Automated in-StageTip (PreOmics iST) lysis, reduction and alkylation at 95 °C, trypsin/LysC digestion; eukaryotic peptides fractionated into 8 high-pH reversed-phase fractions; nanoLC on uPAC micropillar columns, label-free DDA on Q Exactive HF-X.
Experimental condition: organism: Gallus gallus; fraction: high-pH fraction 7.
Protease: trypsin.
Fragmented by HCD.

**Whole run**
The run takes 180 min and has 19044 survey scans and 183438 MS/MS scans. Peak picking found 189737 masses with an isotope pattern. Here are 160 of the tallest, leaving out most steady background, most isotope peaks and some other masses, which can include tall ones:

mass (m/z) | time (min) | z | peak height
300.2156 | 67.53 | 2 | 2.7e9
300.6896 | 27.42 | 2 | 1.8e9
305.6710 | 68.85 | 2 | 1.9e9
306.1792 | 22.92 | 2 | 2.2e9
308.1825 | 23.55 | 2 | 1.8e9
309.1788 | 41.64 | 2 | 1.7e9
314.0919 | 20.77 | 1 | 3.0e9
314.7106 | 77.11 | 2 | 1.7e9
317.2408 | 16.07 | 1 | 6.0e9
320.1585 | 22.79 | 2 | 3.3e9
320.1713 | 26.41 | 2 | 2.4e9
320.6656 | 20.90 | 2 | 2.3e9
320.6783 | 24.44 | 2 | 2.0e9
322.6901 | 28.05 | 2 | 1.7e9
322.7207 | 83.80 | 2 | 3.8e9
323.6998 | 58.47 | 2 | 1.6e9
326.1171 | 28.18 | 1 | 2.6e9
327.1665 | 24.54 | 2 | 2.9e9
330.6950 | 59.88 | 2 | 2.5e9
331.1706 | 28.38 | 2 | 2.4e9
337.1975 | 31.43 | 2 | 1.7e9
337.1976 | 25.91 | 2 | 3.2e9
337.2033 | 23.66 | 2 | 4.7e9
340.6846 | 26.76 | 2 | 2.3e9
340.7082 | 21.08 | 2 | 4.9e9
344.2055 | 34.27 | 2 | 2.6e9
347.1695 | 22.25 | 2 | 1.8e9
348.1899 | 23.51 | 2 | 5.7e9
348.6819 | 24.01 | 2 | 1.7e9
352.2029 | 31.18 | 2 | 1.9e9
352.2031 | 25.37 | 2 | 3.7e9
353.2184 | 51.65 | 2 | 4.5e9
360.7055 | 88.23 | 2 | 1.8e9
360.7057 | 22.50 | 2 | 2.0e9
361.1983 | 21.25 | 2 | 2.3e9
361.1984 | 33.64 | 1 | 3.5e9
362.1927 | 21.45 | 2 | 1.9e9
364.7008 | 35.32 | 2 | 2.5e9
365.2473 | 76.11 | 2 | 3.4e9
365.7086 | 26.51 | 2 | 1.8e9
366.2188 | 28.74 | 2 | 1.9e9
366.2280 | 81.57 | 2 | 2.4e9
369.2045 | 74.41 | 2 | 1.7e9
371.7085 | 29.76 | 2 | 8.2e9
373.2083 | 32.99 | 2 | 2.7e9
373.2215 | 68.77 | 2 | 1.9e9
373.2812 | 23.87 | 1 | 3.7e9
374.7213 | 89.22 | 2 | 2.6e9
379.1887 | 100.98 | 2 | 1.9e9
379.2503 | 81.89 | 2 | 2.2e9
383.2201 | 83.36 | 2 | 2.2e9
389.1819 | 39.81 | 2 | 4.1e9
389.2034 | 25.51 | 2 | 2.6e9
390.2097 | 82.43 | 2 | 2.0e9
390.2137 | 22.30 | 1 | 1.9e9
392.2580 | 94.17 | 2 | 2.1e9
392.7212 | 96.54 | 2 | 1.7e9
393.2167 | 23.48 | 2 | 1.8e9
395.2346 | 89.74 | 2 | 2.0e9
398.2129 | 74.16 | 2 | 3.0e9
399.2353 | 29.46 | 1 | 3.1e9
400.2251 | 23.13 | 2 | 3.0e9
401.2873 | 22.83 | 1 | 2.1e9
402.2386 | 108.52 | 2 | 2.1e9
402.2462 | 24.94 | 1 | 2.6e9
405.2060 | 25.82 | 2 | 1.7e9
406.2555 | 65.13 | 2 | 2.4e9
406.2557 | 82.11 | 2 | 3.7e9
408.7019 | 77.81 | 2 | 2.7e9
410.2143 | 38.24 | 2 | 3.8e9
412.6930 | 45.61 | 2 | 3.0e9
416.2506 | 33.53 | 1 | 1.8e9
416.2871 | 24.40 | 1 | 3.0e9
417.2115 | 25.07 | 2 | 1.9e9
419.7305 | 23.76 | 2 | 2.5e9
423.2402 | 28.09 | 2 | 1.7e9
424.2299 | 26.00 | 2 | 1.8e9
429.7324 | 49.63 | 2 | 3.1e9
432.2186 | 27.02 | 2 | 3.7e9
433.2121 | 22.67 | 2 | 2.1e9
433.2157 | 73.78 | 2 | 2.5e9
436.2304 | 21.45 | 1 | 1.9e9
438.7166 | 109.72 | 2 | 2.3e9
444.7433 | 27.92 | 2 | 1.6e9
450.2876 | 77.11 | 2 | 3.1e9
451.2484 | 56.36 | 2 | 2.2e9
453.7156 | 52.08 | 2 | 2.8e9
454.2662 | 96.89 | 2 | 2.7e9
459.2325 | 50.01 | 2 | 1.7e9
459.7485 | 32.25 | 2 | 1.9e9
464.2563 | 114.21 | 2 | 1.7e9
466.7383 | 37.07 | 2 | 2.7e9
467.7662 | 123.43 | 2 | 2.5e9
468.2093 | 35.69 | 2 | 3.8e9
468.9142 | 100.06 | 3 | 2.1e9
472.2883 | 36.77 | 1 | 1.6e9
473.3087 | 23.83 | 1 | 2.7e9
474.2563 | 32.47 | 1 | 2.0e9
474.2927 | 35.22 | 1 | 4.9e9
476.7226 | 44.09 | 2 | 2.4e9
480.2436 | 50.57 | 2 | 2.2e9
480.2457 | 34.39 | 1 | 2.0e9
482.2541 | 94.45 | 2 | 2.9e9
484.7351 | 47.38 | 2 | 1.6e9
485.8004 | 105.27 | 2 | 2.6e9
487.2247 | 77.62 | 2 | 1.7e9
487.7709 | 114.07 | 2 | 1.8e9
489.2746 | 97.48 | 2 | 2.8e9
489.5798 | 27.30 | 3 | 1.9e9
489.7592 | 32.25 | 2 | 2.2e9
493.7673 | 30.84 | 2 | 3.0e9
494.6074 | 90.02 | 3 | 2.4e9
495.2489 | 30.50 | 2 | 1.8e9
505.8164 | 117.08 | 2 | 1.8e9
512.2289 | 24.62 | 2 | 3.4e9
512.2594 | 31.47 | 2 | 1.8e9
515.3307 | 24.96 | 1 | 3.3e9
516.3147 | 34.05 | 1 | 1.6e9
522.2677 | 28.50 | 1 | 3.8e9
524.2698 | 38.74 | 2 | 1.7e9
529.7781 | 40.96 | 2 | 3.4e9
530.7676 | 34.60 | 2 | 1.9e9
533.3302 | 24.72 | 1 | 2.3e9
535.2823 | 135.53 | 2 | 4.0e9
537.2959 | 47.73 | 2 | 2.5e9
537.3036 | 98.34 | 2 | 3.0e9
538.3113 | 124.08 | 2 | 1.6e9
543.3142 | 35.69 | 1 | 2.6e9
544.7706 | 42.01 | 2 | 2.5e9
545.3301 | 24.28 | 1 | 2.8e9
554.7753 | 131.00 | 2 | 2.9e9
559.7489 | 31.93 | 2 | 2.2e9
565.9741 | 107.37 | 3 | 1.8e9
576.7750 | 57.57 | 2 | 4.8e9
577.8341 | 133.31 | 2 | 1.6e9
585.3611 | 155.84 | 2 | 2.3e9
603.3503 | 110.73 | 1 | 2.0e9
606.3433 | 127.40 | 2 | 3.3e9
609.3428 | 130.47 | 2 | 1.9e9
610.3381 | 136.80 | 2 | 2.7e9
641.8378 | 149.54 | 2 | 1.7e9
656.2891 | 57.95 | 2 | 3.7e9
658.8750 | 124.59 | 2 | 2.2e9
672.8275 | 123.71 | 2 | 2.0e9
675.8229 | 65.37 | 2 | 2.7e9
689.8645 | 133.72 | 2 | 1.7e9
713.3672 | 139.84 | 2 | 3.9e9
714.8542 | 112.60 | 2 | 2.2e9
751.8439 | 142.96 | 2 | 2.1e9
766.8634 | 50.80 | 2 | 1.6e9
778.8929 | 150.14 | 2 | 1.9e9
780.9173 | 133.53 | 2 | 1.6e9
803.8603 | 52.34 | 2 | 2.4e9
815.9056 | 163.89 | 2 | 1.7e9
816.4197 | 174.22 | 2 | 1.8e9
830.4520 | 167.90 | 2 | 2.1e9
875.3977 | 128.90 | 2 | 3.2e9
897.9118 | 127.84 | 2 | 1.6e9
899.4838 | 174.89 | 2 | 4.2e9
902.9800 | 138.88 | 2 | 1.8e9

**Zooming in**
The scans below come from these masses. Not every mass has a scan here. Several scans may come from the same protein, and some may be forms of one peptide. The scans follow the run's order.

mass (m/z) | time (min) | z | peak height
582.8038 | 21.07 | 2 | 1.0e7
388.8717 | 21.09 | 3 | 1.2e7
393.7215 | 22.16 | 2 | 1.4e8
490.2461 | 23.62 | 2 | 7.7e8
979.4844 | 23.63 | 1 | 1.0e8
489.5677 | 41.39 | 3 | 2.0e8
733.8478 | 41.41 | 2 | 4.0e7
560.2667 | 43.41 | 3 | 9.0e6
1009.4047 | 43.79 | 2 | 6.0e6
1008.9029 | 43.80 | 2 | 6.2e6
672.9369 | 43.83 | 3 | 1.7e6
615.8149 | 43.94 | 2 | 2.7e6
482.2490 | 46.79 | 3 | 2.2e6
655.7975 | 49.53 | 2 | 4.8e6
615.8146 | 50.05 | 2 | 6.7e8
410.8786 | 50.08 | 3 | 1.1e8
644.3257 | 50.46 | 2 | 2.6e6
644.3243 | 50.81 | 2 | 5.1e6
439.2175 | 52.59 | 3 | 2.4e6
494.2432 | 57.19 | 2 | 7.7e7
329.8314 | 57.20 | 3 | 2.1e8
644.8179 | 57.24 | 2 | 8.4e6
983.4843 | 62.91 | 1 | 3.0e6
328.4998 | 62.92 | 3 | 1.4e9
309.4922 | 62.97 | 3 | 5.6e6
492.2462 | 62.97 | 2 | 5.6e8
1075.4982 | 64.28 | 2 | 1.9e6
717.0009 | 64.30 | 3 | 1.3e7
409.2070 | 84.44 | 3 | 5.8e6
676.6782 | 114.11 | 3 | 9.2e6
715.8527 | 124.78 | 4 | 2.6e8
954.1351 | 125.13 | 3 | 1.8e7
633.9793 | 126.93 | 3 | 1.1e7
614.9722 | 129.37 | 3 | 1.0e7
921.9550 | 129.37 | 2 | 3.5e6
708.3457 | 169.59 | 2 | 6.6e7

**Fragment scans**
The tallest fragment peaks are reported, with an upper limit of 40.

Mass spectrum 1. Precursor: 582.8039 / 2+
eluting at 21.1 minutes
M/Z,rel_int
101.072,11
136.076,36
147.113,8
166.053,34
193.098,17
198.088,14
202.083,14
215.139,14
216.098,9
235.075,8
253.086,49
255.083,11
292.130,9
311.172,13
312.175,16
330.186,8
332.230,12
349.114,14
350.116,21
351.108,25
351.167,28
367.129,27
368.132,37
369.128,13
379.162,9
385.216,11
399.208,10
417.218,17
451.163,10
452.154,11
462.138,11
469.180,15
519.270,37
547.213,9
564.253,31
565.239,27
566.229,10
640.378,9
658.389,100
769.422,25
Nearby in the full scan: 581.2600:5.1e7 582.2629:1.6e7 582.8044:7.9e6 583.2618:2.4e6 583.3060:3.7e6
Peptide candidates:
* ASGYQPTQK[Carbamidomethyl]K: 90%
Fragment annotation: 147.113: y1; 332.230: y2; 658.389: y5; 216.098: b3; 379.162: b4; 640.378: y5-18; 769.422: y6-17; 385.216: y6-17^2; 198.088: b3-18; 351.167: a4; 101.072: immonium Q; 136.076: immonium Y

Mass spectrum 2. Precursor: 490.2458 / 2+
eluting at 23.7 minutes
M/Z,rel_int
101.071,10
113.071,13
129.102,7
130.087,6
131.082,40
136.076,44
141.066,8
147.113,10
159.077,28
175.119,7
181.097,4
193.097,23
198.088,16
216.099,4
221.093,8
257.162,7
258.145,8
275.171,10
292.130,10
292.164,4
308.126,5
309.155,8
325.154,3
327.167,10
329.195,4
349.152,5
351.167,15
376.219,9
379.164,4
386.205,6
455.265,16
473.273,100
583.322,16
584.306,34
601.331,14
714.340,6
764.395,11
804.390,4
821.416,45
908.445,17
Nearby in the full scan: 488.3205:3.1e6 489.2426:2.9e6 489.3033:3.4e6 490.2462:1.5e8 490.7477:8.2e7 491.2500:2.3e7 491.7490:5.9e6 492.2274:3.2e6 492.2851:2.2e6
Against scan 1, this peptide measures about 185.12 Da lighter. The peaks in common include scan 1's b3, b4 and y1. Moved by the same mass: that scan's y5 to 473.273 (y4 here).
Peptide candidates:
* ASGYQPTQK: 99%
Fragment annotation: 147.113: y1; 275.171: y2; 376.219: y3; 473.273: y4; 601.331: y5; 764.395: y6; 821.416: y7; 908.445: y8; 159.077: b2; 216.099: b3; 379.164: b4; 129.102: y1-18; 130.087: y1-17; 257.162: y2-18; 258.145: y2-17; 455.265: y4-18; 583.322: y5-18; 584.306: y5-17; 292.164: y5-18^2; 804.390: y7-17; 141.066: b2-18; 198.088: b3-18; 131.082: a2; 351.167: a4; 193.097: GY-28 internal; 221.093: GY internal; 292.130: YQ internal; 308.126: SGY internal; 309.155: QPT-18 internal; 327.167: QPT internal; 349.152: GYQ internal; 101.071: immonium Q; 136.076: immonium Y

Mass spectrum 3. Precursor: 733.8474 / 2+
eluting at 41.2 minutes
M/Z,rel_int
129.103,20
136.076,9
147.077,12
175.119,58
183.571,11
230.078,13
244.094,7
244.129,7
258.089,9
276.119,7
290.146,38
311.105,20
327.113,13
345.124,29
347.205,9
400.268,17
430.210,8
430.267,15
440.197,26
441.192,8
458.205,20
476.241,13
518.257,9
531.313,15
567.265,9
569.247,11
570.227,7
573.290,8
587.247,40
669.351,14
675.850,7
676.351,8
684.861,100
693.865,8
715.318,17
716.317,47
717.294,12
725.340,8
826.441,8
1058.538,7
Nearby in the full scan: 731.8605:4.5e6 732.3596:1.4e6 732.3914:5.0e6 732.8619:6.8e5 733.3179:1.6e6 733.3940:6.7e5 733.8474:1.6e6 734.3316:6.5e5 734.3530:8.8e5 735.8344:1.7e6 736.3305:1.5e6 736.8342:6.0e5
Peptide candidates:
* KAEDVLEDS[Phospho]PKR: 70%
Fragment annotation: 175.119: y1; 400.268: y3; 567.265: y4; 826.441: y7-98; 684.861: parent-98^2; 725.340: parent-17^2

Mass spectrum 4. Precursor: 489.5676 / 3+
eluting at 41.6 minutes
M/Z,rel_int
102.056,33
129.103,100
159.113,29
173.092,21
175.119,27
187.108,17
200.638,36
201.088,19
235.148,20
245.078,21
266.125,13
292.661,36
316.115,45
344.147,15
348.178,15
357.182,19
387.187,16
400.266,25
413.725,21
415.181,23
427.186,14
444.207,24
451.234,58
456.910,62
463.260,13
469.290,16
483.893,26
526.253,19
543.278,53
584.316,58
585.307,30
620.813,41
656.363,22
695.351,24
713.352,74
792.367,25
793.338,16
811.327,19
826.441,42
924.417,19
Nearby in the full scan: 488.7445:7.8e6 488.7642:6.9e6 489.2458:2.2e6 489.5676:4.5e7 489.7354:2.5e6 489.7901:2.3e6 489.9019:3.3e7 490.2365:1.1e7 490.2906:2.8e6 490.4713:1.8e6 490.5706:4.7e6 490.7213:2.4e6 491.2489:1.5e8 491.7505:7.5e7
Peptide candidates:
* KAEDVLEDS[Phospho]PKR: 99%
Fragment annotation: 175.119: y1; 400.266: y3; 200.638: y3^2; 811.327: y6; 924.417: y7; 444.207: b4; 543.278: b5; 656.363: b6; 469.290: y4-98; 235.148: y4-98^2; 584.316: y5-98; 292.661: y5-98^2; 713.352: y6-98; 357.182: y6-98^2; 826.441: y7-98; 413.725: y7-98^2; 463.260: y8-98^2; 620.813: y11-98^2; 427.186: b4-17; 526.253: b5-17; 456.910: parent-98^3; 483.893: parent-17^3; 173.092: AE-28 internal; 201.088: AE internal; 245.078: ED internal; 316.115: AED internal; 344.147: EDV internal; 415.181: AEDV internal; 102.056: immonium E

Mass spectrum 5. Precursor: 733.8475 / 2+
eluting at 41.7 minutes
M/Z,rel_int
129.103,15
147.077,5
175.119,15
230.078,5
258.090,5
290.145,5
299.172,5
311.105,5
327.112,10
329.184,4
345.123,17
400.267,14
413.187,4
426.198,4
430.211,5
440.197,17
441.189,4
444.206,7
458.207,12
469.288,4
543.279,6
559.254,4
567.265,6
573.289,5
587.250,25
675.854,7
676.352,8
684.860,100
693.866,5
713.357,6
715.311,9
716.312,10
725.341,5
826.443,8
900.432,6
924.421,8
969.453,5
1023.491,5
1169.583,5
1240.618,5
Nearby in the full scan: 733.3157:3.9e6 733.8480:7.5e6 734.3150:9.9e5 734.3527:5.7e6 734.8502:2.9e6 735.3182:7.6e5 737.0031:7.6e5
The same neutral mass as scan 4, at another charge and at about the same time. Shared peaks include scan 4's b4, b5, y1, y3 and y7.
Peptide candidates:
* KAEDVLEDS[Phospho]PKR: 99%
Fragment annotation: 175.119: y1; 400.267: y3; 567.265: y4; 924.421: y7; 1023.491: y8; 329.184: b3; 444.206: b4; 543.279: b5; 900.432: b8; 469.288: y4-98; 713.357: y6-98; 826.443: y7-98; 1169.583: y10-98; 1240.618: y11-98; 426.198: b4-18; 969.453: b9-98; 684.860: parent-98^2; 725.341: parent-17^2

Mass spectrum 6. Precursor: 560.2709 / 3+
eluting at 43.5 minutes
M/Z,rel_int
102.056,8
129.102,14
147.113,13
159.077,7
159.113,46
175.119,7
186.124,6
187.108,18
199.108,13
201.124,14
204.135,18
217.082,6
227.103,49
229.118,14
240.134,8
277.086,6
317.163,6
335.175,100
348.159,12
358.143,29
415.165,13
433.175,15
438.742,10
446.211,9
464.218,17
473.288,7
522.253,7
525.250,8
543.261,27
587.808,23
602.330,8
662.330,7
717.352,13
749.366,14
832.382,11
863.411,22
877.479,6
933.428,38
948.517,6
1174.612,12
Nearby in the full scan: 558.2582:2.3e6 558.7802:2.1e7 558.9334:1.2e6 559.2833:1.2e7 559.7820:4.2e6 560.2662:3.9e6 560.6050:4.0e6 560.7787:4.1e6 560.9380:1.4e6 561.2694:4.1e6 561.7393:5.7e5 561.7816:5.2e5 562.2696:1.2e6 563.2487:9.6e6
Peptide candidates:
* IDEM[Oxidation]PEAAVK[Carbamidomethyl]SSSNK: 35%
Fragment annotation: 147.113: y1; 522.253: y5; 877.479: y8; 948.517: y9; 1174.612: y11; 587.808: y11^2; 229.118: b2; 129.102: y1-18; 201.124: a2; 102.056: immonium E

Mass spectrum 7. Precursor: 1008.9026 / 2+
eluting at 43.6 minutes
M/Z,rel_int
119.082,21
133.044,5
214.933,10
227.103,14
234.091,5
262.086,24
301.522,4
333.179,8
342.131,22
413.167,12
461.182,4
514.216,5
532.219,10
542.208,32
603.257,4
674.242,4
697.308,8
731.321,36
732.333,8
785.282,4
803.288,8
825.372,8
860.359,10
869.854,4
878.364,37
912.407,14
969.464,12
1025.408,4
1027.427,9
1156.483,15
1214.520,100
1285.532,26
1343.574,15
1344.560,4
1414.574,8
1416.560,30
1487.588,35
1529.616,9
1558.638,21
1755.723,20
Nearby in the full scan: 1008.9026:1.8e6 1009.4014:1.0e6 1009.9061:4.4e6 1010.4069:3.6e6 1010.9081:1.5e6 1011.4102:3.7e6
Peptide candidates:
* TC[Carbamidomethyl]PEDAEPEQEPEGDGEK: 90%
Fragment annotation: 333.179: y3; 731.321: y7; 860.359: y8; 1214.520: y11; 1343.574: y12; 1414.574: y13; 1529.616: y14; 1755.723: y16; 878.364: y16^2; 262.086: b2; 674.242: b6; 803.288: b7; 869.854: y16-17^2; 785.282: b7-18; 234.091: a2; 227.103: PE internal; 342.131: PED internal; 413.167: PEDA internal; 542.208: PEDAE internal; 133.044: immonium C(cam)

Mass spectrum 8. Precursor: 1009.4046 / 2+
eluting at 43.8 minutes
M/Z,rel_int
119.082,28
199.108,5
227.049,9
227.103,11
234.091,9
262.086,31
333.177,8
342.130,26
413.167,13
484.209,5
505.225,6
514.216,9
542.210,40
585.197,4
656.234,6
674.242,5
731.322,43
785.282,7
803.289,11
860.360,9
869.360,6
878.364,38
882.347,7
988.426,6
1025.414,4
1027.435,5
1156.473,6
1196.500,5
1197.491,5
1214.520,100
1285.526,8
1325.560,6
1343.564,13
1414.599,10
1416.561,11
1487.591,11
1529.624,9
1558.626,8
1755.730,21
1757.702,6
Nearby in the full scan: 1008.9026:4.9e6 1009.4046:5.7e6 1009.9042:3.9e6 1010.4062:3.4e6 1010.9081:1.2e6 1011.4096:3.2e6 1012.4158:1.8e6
Peptide candidates:
* TC[Carbamidomethyl]PEDAEPEQEPEGDGEK as its M+1 isotope: 99%
Fragment annotation: 333.177: y3; 505.225: y5; 731.322: y7; 860.360: y8; 988.426: y9; 1214.520: y11; 1343.564: y12; 1414.599: y13; 1529.624: y14; 1755.730: y16; 878.364: y16^2; 262.086: b2; 674.242: b6; 803.289: b7; 1196.500: y11-18; 1197.491: y11-17; 1325.560: y12-18; 869.360: y16-18^2; 585.197: b5-18; 656.234: b6-18; 785.282: b7-18; 234.091: a2; 199.108: PE-28 internal; 227.103: PE internal; 342.130: PED internal; 413.167: PEDA internal; 542.210: PEDAE internal

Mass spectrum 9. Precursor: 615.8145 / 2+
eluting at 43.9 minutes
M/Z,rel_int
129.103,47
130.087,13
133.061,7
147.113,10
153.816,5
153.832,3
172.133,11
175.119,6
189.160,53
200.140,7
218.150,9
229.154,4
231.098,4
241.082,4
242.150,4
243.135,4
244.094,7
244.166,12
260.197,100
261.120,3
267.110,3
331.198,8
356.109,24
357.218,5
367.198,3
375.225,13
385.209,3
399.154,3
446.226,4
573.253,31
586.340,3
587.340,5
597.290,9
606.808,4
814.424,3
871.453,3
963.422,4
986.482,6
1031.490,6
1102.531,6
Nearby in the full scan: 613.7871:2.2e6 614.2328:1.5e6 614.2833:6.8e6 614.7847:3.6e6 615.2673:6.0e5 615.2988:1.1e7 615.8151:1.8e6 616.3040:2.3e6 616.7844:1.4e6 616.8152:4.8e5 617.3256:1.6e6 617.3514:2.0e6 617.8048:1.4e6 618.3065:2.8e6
Peptide candidates:
* KAEDVLEDSPK: 99%
Fragment annotation: 147.113: y1; 244.166: y2; 331.198: y3; 446.226: y4; 1031.490: y9; 1102.531: y10; 200.140: b2; 129.103: y1-18; 130.087: y1-17; 385.209: y7-18^2; 606.808: parent-18^2

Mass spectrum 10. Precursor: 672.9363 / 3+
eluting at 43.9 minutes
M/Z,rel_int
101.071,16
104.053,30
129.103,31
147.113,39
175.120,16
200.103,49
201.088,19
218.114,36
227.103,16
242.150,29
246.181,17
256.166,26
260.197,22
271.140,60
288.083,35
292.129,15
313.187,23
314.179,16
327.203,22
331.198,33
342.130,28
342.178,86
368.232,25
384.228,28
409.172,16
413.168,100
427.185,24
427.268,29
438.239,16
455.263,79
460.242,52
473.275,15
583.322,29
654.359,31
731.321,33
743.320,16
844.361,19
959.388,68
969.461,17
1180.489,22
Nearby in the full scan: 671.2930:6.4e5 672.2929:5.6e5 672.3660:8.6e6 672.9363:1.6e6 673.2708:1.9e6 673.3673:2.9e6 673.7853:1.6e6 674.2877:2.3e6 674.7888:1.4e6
Peptide candidates:
* TC[Carbamidomethyl]PEDAEPEQEPEGDGEK: 60%
Fragment annotation: 147.113: y1; 731.321: y7; 129.103: y1-18; 101.071: immonium Q

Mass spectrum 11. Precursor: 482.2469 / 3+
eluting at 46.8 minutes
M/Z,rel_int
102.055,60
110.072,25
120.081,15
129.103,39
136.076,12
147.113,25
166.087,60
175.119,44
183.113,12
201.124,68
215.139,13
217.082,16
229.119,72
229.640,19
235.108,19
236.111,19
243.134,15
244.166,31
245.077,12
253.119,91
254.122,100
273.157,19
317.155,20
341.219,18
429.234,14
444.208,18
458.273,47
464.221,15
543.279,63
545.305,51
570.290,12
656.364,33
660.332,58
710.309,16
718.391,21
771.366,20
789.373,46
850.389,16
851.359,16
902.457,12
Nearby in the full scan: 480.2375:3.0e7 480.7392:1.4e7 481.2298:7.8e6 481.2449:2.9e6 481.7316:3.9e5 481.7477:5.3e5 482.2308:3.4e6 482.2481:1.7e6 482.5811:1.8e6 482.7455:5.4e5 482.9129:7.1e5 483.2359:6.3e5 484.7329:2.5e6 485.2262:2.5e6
Against scan 5, this peptide measures about 21.96 Da lighter. Shared peaks include that scan's b4, b5 and y1. Moved by the same mass: scan 5's y4 to 545.305, y7 to 902.457.
Peptide candidates:
* KAEDVLEDSPK[Carboxymethyl]R: 75%
Fragment annotation: 175.119: y1; 458.273: y3; 229.640: y3^2; 545.305: y4; 273.157: y4^2; 660.332: y5; 789.373: y6; 902.457: y7; 444.208: b4; 543.279: b5; 656.364: b6; 771.366: y6-18; 183.113: b2-17; 102.055: immonium E

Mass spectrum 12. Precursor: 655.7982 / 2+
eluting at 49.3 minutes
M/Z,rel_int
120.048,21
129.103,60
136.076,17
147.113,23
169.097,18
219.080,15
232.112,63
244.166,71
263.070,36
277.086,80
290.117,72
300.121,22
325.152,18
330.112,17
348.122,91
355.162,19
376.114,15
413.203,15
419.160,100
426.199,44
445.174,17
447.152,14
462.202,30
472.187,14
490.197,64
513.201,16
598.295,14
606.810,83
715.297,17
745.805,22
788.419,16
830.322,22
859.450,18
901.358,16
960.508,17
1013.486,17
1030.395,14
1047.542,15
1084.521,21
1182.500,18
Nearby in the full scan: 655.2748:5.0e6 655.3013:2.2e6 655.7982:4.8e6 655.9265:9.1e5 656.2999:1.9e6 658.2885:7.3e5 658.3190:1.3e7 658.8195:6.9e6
Peptide candidates:
* KAEDVLEDS[Phospho]PK: 45%
* M[Oxidation]DSTANEVEAVK as its M+1 isotope: 10%
More than one peptide fits the precursor and some of the fragments.
Fragment annotation for the leading candidate: 147.113: y1; 244.166: y2; 1182.500: y10; 129.103: y1-18; 1013.486: y9-98; 1084.521: y10-98; 426.199: b4-18; 606.810: parent-98^2

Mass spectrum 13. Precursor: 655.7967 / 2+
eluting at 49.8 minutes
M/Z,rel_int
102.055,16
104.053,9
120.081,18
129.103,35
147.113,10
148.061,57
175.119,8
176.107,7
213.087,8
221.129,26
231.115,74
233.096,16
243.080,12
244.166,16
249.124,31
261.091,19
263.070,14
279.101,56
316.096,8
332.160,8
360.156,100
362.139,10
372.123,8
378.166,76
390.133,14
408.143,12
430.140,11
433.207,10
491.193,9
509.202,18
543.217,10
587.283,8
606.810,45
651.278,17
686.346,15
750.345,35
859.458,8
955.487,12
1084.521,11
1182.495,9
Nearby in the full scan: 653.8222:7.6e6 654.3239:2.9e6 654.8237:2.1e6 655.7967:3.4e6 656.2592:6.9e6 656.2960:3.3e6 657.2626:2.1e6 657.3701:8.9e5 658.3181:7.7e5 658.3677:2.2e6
Peptide candidates:
* KAEDVLEDS[Phospho]PK: 30%
Fragment annotation: 147.113: y1; 244.166: y2; 1182.495: y10; 129.103: y1-18; 1084.521: y10-98; 606.810: parent-98^2; 102.055: immonium E

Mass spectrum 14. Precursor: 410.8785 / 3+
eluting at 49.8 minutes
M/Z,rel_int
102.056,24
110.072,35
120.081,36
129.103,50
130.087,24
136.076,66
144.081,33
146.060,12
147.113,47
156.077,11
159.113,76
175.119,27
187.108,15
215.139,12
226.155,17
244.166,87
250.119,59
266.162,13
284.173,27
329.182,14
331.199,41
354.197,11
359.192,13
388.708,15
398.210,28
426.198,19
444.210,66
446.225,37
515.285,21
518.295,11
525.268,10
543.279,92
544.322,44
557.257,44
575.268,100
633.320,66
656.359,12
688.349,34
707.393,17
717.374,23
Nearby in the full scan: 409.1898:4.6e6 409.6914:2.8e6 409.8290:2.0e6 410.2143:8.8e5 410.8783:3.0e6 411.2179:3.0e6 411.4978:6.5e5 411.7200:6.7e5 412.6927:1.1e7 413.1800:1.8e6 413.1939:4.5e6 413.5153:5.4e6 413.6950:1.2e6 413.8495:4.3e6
The same neutral mass as scan 9, at another charge, but 6 min later. Recurring here: that scan's y1, y2, y3 and y4.
Peptide candidates:
* KAEDVLEDSPK: 99%
Fragment annotation: 147.113: y1; 244.166: y2; 331.199: y3; 446.225: y4; 575.268: y5; 688.349: y6; 329.182: b3; 444.210: b4; 543.279: b5; 656.359: b6; 129.103: y1-18; 130.087: y1-17; 226.155: y2-18; 557.257: y5-18; 426.198: b4-18; 525.268: b5-18; 515.285: a5; 102.056: immonium E

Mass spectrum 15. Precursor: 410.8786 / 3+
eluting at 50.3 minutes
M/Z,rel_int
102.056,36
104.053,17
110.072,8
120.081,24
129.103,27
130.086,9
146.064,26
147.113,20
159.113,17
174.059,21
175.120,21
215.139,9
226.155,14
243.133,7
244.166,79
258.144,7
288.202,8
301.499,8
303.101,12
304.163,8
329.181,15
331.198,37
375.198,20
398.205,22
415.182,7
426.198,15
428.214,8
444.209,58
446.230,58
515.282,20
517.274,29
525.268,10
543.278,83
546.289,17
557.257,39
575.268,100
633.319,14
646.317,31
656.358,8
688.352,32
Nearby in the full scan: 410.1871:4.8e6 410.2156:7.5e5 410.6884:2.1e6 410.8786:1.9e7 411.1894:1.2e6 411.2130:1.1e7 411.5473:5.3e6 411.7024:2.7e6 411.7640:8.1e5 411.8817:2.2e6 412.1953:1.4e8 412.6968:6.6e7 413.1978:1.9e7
The same precursor as scan 14. The peaks in common include scan 14's b5, b6, y1, y2, y3, y4, y5 and y6.
Peptide candidates:
* KAEDVLEDSPK: 99%
Fragment annotation: 147.113: y1; 244.166: y2; 331.198: y3; 446.230: y4; 575.268: y5; 688.352: y6; 329.181: b3; 444.209: b4; 543.278: b5; 656.358: b6; 129.103: y1-18; 130.086: y1-17; 226.155: y2-18; 428.214: y4-18; 557.257: y5-18; 426.198: b4-18; 525.268: b5-18; 515.282: a5; 215.139: LE-28 internal; 243.133: LE internal; 415.182: AEDV internal; 102.056: immonium E

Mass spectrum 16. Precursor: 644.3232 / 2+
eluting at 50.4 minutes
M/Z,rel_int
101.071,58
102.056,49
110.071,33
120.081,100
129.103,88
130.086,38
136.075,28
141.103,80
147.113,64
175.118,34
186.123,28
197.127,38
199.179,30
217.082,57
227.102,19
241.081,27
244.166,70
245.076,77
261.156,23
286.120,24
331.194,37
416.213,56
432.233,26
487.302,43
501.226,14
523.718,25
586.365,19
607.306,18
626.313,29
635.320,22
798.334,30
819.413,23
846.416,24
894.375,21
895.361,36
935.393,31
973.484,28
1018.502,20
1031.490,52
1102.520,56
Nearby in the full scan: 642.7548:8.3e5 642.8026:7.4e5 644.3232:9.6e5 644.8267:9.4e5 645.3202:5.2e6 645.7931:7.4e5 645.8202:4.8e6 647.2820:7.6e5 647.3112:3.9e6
Against scan 9, the neutral mass is about 57.02 Da heavier. Recurring here: that scan's y1, y2, y3, y9 and y10.
Peptide candidates:
* K[Carbamidomethyl]AEDVLEDSPK: 85%
Fragment annotation: 147.113: y1; 244.166: y2; 331.194: y3; 1031.490: y9; 1102.520: y10; 501.226: b4; 129.103: y1-18; 130.086: y1-17; 635.320: parent-18^2; 102.056: immonium E

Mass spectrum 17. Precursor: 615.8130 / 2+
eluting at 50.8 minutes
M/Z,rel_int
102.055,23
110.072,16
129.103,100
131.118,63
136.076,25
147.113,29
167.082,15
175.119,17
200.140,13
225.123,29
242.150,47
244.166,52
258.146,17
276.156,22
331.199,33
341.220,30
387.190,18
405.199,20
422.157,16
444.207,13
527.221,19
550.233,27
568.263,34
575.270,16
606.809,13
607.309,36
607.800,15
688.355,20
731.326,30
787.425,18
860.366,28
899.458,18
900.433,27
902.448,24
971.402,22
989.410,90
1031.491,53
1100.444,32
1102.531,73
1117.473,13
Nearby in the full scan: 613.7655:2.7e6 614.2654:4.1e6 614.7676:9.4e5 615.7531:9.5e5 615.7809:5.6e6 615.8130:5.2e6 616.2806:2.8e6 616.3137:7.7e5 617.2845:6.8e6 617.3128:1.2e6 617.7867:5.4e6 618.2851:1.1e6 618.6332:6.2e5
Same neutral mass as scan 14, at another charge. The peaks in common include that scan's b4, y1, y2, y3, y5 and y6.
Peptide candidates:
* KAEDVLEDSPK: 99%
Fragment annotation: 147.113: y1; 244.166: y2; 331.199: y3; 575.270: y5; 688.355: y6; 787.425: y7; 902.448: y8; 1031.491: y9; 1102.531: y10; 200.140: b2; 444.207: b4; 900.433: b8; 129.103: y1-18; 606.809: parent-18^2; 102.055: immonium E
Probably mixed in: LQEEYYEEK/2 at m/z 615.78, with 242.150: b2; 276.156: y2; 405.199: y3; 568.263: y4; 731.326: y5; 860.366: y6; 989.410: y7; 1117.473: y8

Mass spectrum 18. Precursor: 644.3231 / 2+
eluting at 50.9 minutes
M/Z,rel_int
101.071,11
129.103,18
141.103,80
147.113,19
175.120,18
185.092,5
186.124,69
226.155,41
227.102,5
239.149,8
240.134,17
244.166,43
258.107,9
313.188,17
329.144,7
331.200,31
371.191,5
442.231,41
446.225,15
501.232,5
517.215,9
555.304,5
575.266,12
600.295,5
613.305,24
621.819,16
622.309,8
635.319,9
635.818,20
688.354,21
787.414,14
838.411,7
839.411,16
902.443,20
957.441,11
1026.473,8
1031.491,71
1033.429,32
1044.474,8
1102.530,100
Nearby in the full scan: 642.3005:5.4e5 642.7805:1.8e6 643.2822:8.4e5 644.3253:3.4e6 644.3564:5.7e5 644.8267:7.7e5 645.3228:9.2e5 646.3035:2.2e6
The same precursor as scan 16. Shared peaks include scan 16's b4, y1, y2, y3, y9 and y10.
Peptide candidates:
* K[Carbamidomethyl]AEDVLEDSPK: 55%
* [Carbamidomethyl]-KAEDVLEDSPK: 35%
The doubt is over which residue is modified.
Fragment annotation for the leading candidate: 147.113: y1; 244.166: y2; 331.200: y3; 446.225: y4; 575.266: y5; 688.354: y6; 787.414: y7; 902.443: y8; 1031.491: y9; 1102.530: y10; 501.232: b4; 600.295: b5; 957.441: b8; 1044.474: b9; 129.103: y1-18; 226.155: y2-18; 313.188: y3-18; 239.149: b2-18; 240.134: b2-17; 1026.473: b9-18; 635.319: parent-18^2; 635.818: parent-17^2; 185.092: SP internal

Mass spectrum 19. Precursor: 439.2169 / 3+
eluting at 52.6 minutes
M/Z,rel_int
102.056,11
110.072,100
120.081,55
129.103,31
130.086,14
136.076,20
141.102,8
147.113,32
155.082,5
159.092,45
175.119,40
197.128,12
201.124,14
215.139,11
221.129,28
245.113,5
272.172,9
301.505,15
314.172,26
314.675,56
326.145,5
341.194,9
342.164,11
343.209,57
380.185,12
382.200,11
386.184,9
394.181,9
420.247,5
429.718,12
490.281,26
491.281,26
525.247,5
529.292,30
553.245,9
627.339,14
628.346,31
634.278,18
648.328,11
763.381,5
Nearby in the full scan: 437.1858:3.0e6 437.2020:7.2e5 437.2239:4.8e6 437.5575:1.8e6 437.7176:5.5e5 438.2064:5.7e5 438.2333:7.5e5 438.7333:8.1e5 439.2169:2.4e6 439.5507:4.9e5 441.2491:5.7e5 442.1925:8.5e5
Peptide candidates:
* M[Oxidation]K[Carbamidomethyl]GYPHWPAR: 35%
Fragment annotation: 175.119: y1; 343.209: y3; 529.292: y4; 382.200: y6^2; 553.245: b4; 394.181: b6^2; 525.247: a4; 110.072: immonium H; 136.076: immonium Y; 159.092: immonium W

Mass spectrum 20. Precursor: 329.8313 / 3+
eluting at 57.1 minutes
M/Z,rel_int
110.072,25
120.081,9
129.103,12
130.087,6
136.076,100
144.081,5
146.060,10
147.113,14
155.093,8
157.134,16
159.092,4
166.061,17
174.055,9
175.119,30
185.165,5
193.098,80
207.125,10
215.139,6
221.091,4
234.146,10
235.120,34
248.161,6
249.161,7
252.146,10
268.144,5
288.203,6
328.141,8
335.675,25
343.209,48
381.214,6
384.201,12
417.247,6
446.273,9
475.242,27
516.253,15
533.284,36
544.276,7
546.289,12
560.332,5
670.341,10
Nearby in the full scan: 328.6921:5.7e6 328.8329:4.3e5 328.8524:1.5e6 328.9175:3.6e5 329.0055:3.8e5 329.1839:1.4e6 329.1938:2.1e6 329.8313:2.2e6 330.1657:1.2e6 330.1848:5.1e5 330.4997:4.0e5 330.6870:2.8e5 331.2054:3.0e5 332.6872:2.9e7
Peptide candidates:
* GYPHW[Trp->Kynurenin]PAR: 90%
Fragment annotation: 175.119: y1; 343.209: y3; 533.284: y4; 670.341: y5; 335.675: y5^2; 384.201: y6^2; 221.091: b2; 516.253: y4-17; 193.098: a2; 207.125: PH-28 internal; 235.120: PH internal; 328.141: HW[Trp->Kynurenin] internal; 110.072: immonium H; 136.076: immonium Y; 159.092: immonium W

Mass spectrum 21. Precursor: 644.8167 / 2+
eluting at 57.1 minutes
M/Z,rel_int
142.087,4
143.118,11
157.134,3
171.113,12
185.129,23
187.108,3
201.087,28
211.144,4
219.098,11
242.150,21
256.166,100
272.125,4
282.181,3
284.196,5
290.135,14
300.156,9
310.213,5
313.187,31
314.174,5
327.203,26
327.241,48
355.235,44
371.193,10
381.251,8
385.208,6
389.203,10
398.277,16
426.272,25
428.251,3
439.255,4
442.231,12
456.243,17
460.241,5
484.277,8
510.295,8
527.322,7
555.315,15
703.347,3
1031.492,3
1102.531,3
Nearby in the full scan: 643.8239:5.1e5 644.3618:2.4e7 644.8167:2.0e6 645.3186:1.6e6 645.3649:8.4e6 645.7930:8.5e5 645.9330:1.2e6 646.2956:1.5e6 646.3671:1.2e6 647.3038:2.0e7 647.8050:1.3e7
Peptide candidates:
* K[Carboxymethyl]AEDVLEDSPK: 35%
Fragment annotation: 1031.492: y9; 1102.531: y10; 313.187: y3-18; 314.174: y3-17; 385.208: y7-18^2

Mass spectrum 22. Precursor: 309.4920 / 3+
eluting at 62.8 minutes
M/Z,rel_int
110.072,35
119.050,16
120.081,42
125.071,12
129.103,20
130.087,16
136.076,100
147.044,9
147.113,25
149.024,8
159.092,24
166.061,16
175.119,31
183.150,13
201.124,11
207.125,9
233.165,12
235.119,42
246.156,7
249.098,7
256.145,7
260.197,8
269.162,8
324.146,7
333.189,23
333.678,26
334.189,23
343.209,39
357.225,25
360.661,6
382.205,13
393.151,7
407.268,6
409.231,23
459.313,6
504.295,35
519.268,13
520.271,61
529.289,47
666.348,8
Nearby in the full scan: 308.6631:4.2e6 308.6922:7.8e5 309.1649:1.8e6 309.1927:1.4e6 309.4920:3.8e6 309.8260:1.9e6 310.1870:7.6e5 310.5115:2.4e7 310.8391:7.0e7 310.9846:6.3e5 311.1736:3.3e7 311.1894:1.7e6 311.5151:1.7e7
Peptide candidates:
* YPHWPAR: 99%
Fragment annotation: 175.119: y1; 246.156: y2; 343.209: y3; 529.289: y4; 666.348: y5; 333.678: y5^2; 382.205: y6^2; 110.072: immonium H; 136.076: immonium Y; 159.092: immonium W

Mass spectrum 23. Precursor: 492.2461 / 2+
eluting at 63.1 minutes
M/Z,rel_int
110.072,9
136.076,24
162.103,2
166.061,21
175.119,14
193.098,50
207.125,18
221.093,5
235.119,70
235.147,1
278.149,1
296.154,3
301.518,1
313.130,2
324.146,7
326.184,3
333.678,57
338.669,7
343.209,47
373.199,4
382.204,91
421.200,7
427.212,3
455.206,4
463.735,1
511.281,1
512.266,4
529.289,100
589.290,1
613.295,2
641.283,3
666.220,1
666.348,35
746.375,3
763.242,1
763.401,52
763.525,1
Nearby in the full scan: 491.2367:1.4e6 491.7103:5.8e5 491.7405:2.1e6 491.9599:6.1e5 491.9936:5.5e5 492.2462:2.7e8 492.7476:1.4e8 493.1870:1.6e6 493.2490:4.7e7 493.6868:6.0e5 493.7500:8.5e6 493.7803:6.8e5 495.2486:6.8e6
Relative to scan 20, the neutral mass is about 3.99 Da lighter. The peaks in common include scan 20's b2, y1 and y3. Moved by the same mass, divided by the ion's charge: that scan's y4 to 529.289, y5 to 666.348, y5^2 to 333.678, y6^2 to 382.204.
Peptide candidates:
* GYPHWPAR: 99%
Fragment annotation: 175.119: y1; 343.209: y3; 529.289: y4; 666.348: y5; 333.678: y5^2; 763.401: y6; 382.204: y6^2; 463.735: y7^2; 221.093: b2; 455.206: b4; 641.283: b5; 326.184: y3-17; 511.281: y4-18; 512.266: y4-17; 746.375: y6-17; 193.098: a2; 427.212: a4; 207.125: PH-28 internal; 235.119: PH internal; 296.154: HW-28 internal; 324.146: HW internal; 421.200: PHW internal; 589.290: PHWPA internal; 110.072: immonium H; 136.076: immonium Y

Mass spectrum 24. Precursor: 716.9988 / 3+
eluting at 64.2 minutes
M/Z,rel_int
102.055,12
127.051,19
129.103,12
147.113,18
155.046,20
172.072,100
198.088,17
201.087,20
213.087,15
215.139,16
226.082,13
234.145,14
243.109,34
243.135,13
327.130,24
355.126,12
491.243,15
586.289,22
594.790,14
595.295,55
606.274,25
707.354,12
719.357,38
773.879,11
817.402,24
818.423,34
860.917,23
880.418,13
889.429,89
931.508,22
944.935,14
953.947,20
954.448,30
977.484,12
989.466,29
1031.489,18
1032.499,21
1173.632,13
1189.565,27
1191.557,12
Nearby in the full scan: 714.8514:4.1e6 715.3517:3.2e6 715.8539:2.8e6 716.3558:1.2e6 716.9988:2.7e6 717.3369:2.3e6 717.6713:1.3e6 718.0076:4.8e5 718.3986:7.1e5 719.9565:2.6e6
Peptide candidates:
* GNAEGSSDEEGK[Carbamidomethyl]LVIDEQSK: 70%
Fragment annotation: 147.113: y1; 234.145: y2; 491.243: y4; 606.274: y5; 719.357: y6; 818.423: y7; 931.508: y8; 773.879: y13^2; 817.402: y14^2; 860.917: y15^2; 889.429: y16^2; 953.947: y17^2; 989.466: y18^2; 172.072: b2; 243.109: b3; 129.103: y1-18; 880.418: y16-18^2; 944.935: y17-18^2; 155.046: b2-17; 226.082: b3-17; 355.126: b4-17; 201.087: AE internal; 102.055: immonium E; 954.448: y17^2 13C

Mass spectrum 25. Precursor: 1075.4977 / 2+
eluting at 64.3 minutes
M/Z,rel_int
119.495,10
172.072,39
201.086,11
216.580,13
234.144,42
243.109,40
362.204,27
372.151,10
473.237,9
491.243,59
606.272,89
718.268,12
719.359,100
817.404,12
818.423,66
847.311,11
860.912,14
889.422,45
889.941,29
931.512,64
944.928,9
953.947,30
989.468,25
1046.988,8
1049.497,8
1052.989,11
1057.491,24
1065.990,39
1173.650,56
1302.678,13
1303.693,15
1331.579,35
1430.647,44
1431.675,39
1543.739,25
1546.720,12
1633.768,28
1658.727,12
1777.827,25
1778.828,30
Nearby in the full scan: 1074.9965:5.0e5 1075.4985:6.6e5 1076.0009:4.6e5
Peptide candidates:
* GNAEGSSDEEGK[Carboxymethyl]LVIDEQSK: 40%
Fragment annotation: 234.144: y2; 362.204: y3; 491.243: y4; 606.272: y5; 719.359: y6; 818.423: y7; 931.512: y8; 1303.693: y11; 1778.828: y16; 1046.988: y19^2; 172.072: b2; 243.109: b3; 372.151: b4; 718.268: b8; 847.311: b9; 473.237: y4-18; 201.086: AE internal

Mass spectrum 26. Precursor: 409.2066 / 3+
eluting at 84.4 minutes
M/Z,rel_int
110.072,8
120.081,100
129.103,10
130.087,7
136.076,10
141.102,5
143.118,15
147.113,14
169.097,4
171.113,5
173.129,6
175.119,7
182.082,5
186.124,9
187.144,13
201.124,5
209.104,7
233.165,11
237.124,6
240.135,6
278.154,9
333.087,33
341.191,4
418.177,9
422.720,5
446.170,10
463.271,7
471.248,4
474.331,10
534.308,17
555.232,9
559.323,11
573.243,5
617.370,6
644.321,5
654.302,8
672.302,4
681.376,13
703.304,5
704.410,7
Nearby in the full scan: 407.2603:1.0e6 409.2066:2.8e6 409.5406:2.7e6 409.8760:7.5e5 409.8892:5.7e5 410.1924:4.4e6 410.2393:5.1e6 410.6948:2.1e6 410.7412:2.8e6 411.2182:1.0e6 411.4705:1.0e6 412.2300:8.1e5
Peptide candidates:
* C[Carbamidomethyl]GDLVFAK[Carbamidomethyl]MK: 75%
Fragment annotation: 147.113: y1; 278.154: y2; 463.271: y3; 534.308: y4; 681.376: y5; 341.191: y5^2; 333.087: b3; 446.170: b4; 129.103: y1-18; 130.087: y1-17; 418.177: a4; 120.081: immonium F

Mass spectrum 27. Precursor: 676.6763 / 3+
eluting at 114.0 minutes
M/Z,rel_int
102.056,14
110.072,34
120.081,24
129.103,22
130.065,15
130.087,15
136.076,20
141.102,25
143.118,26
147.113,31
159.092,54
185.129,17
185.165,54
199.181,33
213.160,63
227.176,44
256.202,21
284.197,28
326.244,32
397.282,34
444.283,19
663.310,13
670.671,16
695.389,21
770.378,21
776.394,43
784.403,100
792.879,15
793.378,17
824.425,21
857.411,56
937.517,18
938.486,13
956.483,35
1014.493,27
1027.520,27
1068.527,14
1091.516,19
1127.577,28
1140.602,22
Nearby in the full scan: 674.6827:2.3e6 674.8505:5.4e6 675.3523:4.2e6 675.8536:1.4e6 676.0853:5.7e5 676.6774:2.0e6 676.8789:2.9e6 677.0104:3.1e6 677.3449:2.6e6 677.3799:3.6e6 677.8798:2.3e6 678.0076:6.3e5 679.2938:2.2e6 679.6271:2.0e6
Peptide candidates:
* K[Carbamidomethyl]GFSEGLWEIEHNPTVK: 25%
* KGFSE[Carbamidomethyl]GLWEIEHNPTVK: 10%
The doubt is over which residue is modified.
Fragment annotation for the leading candidate: 147.113: y1; 444.283: y4; 695.389: y6; 824.425: y7; 937.517: y8; 663.310: b6; 776.394: b7; 1091.516: b9; 792.879: b13^2; 129.103: y1-18; 130.087: y1-17; 670.671: parent-18^3; 102.056: immonium E; 110.072: immonium H; 120.081: immonium F; 159.092: immonium W; 793.378: b13^2 13C

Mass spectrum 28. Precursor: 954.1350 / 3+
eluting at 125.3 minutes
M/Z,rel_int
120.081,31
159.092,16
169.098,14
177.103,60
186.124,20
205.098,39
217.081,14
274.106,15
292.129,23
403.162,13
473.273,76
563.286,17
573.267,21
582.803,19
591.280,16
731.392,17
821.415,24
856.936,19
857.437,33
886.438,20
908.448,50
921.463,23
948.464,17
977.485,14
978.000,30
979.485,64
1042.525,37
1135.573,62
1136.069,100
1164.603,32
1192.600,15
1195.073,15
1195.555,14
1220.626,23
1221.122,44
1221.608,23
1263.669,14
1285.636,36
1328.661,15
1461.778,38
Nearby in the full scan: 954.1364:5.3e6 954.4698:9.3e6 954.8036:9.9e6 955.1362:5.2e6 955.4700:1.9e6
Against scan 2, this peptide measures about 1880.91 Da heavier. Shared peaks include that scan's y4, y7 and y8.
Peptide candidates:
* GFSEGLWEIEHNPTVK[Carbamidomethyl]ASGYQPTQK: 90%
Fragment annotation: 473.273: y4; 821.415: y7; 908.448: y8; 979.485: y9; 1164.603: y10; 582.803: y10^2; 1263.669: y11; 1461.778: y13; 731.392: y13^2; 856.936: y15^2; 921.463: y16^2; 978.000: y17^2; 1042.525: y18^2; 1135.573: y19^2; 1220.626: y21^2; 1328.661: y23^2; 205.098: b2; 292.129: b3; 591.280: b6; 403.162: b4-18; 573.267: b6-18; 177.103: a2; 563.286: a6; 948.464: parent-17^3; 217.081: SE internal; 274.106: SEG internal; 120.081: immonium F; 159.092: immonium W; 857.437: y15^2 13C; 1136.069: y19^2 13C; 1221.122: y21^2 13C

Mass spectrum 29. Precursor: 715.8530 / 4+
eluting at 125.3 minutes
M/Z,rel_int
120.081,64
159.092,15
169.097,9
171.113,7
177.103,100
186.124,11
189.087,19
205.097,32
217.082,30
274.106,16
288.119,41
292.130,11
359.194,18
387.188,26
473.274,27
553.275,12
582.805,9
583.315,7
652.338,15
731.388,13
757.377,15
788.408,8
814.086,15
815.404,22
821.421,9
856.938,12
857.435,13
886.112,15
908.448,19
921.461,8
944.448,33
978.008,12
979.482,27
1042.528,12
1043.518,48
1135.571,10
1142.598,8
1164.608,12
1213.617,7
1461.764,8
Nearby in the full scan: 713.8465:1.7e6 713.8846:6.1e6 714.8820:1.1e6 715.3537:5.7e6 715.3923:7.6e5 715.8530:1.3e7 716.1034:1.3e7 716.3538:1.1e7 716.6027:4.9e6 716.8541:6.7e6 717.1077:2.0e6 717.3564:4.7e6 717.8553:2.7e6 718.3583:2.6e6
The same neutral mass as scan 28, at another charge and at about the same time. The peaks in common include scan 28's y10^2, y13, y13^2, y15^2, y16^2, y17^2, y18^2 and y19^2.
Peptide candidates:
* GFSEGLWEIEHNPTVK[Carbamidomethyl]ASGYQPTQK: 90%
Fragment annotation: 473.274: y4; 821.421: y7; 908.448: y8; 979.482: y9; 1164.608: y10; 582.805: y10^2; 1461.764: y13; 731.388: y13^2; 788.408: y14^2; 856.938: y15^2; 921.461: y16^2; 978.008: y17^2; 652.338: y17^3; 1042.528: y18^2; 1135.571: y19^2; 757.377: y19^3; 814.086: y21^3; 886.112: y23^3; 205.097: b2; 292.130: b3; 359.194: y3-17; 583.315: y5-18; 177.103: a2; 171.113: GL internal; 189.087: SE-28 internal; 217.082: SE internal; 274.106: SEG internal; 387.188: SEGL internal; 120.081: immonium F; 159.092: immonium W; 857.435: y15^2 13C

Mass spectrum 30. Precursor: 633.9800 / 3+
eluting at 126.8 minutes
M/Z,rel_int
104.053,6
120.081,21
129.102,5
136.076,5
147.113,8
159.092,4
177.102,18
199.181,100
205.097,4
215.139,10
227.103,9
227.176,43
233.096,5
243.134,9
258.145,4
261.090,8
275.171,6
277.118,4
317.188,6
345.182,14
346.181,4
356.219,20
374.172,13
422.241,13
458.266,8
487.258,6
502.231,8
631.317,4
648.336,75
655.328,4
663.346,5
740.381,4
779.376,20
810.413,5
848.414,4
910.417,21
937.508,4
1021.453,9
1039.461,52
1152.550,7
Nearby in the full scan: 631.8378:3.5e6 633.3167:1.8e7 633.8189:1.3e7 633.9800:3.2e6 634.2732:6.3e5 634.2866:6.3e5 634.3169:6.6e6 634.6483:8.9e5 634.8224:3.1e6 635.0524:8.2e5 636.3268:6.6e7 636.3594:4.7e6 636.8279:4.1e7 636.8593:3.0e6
Peptide candidates:
* GFSEGLWE[Carbamidomethyl]IEHNPTVK: 30%
Fragment annotation: 147.113: y1; 937.508: y8; 655.328: y10^2; 740.381: y12^2; 848.414: y14^2; 205.097: b2; 129.102: y1-18; 177.102: a2; 120.081: immonium F; 159.092: immonium W

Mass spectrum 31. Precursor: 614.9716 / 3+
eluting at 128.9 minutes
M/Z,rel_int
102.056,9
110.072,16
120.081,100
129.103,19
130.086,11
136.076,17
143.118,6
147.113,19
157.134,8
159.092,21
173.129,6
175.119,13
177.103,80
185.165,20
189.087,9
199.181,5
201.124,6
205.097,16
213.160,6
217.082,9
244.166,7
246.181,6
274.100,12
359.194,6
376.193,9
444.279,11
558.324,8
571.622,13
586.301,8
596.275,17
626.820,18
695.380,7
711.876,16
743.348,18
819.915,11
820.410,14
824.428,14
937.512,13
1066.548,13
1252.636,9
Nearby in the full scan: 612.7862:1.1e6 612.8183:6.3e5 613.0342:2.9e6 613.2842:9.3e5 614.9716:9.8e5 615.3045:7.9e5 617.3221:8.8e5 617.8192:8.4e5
Relative to scan 29, this peptide measures about 1017.49 Da lighter. Recurring here: scan 29's b2. Moved by the same mass, divided by the ion's charge: scan 29's y10 to 147.113 (y1 here), y13 to 444.279 (y4 here), y19^2 to 626.820 (y10^2 here).
Peptide candidates:
* GFSEGLWEIEHNPTVK: 99%
Fragment annotation: 147.113: y1; 246.181: y2; 444.279: y4; 558.324: y5; 695.380: y6; 824.428: y7; 937.512: y8; 1066.548: y9; 1252.636: y10; 626.820: y10^2; 711.876: y12^2; 819.915: y14^2; 205.097: b2; 129.103: y1-18; 130.086: y1-17; 177.103: a2; 173.129: TV-28 internal; 189.087: SE-28 internal; 201.124: TV internal; 217.082: SE internal; 102.056: immonium E; 110.072: immonium H; 120.081: immonium F; 159.092: immonium W; 820.410: y14^2 13C

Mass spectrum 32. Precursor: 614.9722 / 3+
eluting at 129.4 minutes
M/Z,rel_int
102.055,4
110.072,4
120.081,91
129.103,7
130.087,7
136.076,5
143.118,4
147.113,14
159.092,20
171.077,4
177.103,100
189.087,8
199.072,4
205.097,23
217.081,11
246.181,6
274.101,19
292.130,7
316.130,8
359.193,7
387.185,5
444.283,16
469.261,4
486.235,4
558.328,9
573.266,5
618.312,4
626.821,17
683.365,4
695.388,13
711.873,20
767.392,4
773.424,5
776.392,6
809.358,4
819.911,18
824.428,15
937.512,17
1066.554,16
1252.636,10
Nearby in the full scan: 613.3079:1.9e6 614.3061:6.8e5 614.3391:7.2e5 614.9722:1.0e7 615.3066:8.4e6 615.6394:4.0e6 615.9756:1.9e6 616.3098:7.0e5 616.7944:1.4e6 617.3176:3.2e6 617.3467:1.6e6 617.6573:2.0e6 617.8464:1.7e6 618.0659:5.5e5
The same precursor as scan 31. The peaks in common include scan 31's y6, y7, y8, y9, y10, y10^2, y12^2 and y14^2.
Peptide candidates:
* GFSEGLWEIEHNPTVK: 99%
Fragment annotation: 147.113: y1; 246.181: y2; 444.283: y4; 558.328: y5; 695.388: y6; 824.428: y7; 937.512: y8; 469.261: y8^2; 1066.554: y9; 1252.636: y10; 626.821: y10^2; 683.365: y11^2; 711.873: y12^2; 776.392: y13^2; 819.911: y14^2; 205.097: b2; 292.130: b3; 129.103: y1-18; 130.087: y1-17; 618.312: y10-17^2; 767.392: y13-18^2; 573.266: b6-18; 177.103: a2; 189.087: SE-28 internal; 199.072: SE-18 internal; 217.081: SE internal; 274.101: SEG internal; 316.130: WE internal; 486.235: EGLW internal; 102.055: immonium E; 110.072: immonium H; 120.081: immonium F; 159.092: immonium W

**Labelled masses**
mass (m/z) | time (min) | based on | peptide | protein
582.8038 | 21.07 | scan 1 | ASGYQPTQK[Carbamidomethyl]K | HDGF
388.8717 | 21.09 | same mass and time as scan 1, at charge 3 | ASGYQPTQK[Carbamidomethyl]K | HDGF
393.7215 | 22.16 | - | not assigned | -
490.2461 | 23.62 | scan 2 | ASGYQPTQK | HDGF
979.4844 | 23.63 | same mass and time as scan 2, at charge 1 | ASGYQPTQK | HDGF
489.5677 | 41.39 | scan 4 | KAEDVLEDS[Phospho]PKR | HDGF
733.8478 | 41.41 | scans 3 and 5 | KAEDVLEDS[Phospho]PKR | HDGF
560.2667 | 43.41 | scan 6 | IDEM[Oxidation]PEAAVK[Carbamidomethyl]SSSNK (only a guess) | HDGF, if the peptide is right
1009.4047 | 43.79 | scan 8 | TC[Carbamidomethyl]PEDAEPEQEPEGDGEK as its M+1 isotope | HDGF
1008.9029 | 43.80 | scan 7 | TC[Carbamidomethyl]PEDAEPEQEPEGDGEK | HDGF
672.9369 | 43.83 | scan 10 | TC[Carbamidomethyl]PEDAEPEQEPEGDGEK (uncertain) | HDGF, if the peptide is right
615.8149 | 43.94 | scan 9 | KAEDVLEDSPK | HDGF
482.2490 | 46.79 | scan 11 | KAEDVLEDSPK[Carboxymethyl]R (uncertain) | HDGF, if the peptide is right
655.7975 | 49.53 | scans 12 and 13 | KAEDVLEDS[Phospho]PK (only a guess) | HDGF, if the peptide is right
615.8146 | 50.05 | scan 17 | KAEDVLEDSPK | HDGF
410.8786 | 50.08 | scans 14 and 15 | KAEDVLEDSPK | HDGF
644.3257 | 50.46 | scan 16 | K[Carbamidomethyl]AEDVLEDSPK | HDGF
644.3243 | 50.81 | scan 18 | K[Carbamidomethyl]AEDVLEDSPK (site uncertain) | HDGF
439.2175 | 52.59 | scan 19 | M[Oxidation]K[Carbamidomethyl]GYPHWPAR (only a guess) | HDGF (or a close relative), if the peptide is right
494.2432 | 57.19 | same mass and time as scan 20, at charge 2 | GYPHW[Trp->Kynurenin]PAR | HDGF (or a close relative)
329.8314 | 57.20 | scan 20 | GYPHW[Trp->Kynurenin]PAR | HDGF (or a close relative)
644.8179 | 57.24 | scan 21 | K[Carboxymethyl]AEDVLEDSPK (only a guess) | HDGF, if the peptide is right
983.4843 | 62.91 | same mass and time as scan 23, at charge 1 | GYPHWPAR | HDGF (or a close relative)
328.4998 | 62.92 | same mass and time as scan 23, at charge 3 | GYPHWPAR | HDGF (or a close relative)
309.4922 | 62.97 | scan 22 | YPHWPAR | HDGF (or a close relative)
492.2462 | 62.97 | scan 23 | GYPHWPAR | HDGF (or a close relative)
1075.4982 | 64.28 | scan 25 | GNAEGSSDEEGK[Carboxymethyl]LVIDEQSK (only a guess) | HDGF, if the peptide is right
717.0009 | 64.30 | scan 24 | GNAEGSSDEEGK[Carbamidomethyl]LVIDEQSK (uncertain) | HDGF, if the peptide is right
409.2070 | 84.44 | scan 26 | C[Carbamidomethyl]GDLVFAK[Carbamidomethyl]MK (uncertain) | HDGF, if the peptide is right
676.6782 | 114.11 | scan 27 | K[Carbamidomethyl]GFSEGLWEIEHNPTVK (only a guess) | HDGF, if the peptide is right
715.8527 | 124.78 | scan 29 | GFSEGLWEIEHNPTVK[Carbamidomethyl]ASGYQPTQK | HDGF
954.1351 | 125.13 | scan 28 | GFSEGLWEIEHNPTVK[Carbamidomethyl]ASGYQPTQK | HDGF
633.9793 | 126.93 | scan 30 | GFSEGLWE[Carbamidomethyl]IEHNPTVK (only a guess) | HDGF, if the peptide is right
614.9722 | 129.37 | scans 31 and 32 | GFSEGLWEIEHNPTVK | HDGF
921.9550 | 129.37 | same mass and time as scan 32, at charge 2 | GFSEGLWEIEHNPTVK | HDGF
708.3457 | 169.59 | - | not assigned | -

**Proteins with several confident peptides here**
- Scans 1, 2, 4, 5, 7, 8, 9, 14, 15, 16, 17, 18, 20, 22, 23, 28, 29, 31 and 32: 9 peptides of Heparin binding growth factor (HDGF, A0A8V1AE27). These scans cover residues 130-137, 189-232 and 264-275 of its 340 residues. 2 of the peptides could also come from a close relative. Scans 3, 6, 10, 11, 12, 13, 19, 21, 24, 25, 26, 27 and 30 may belong here too.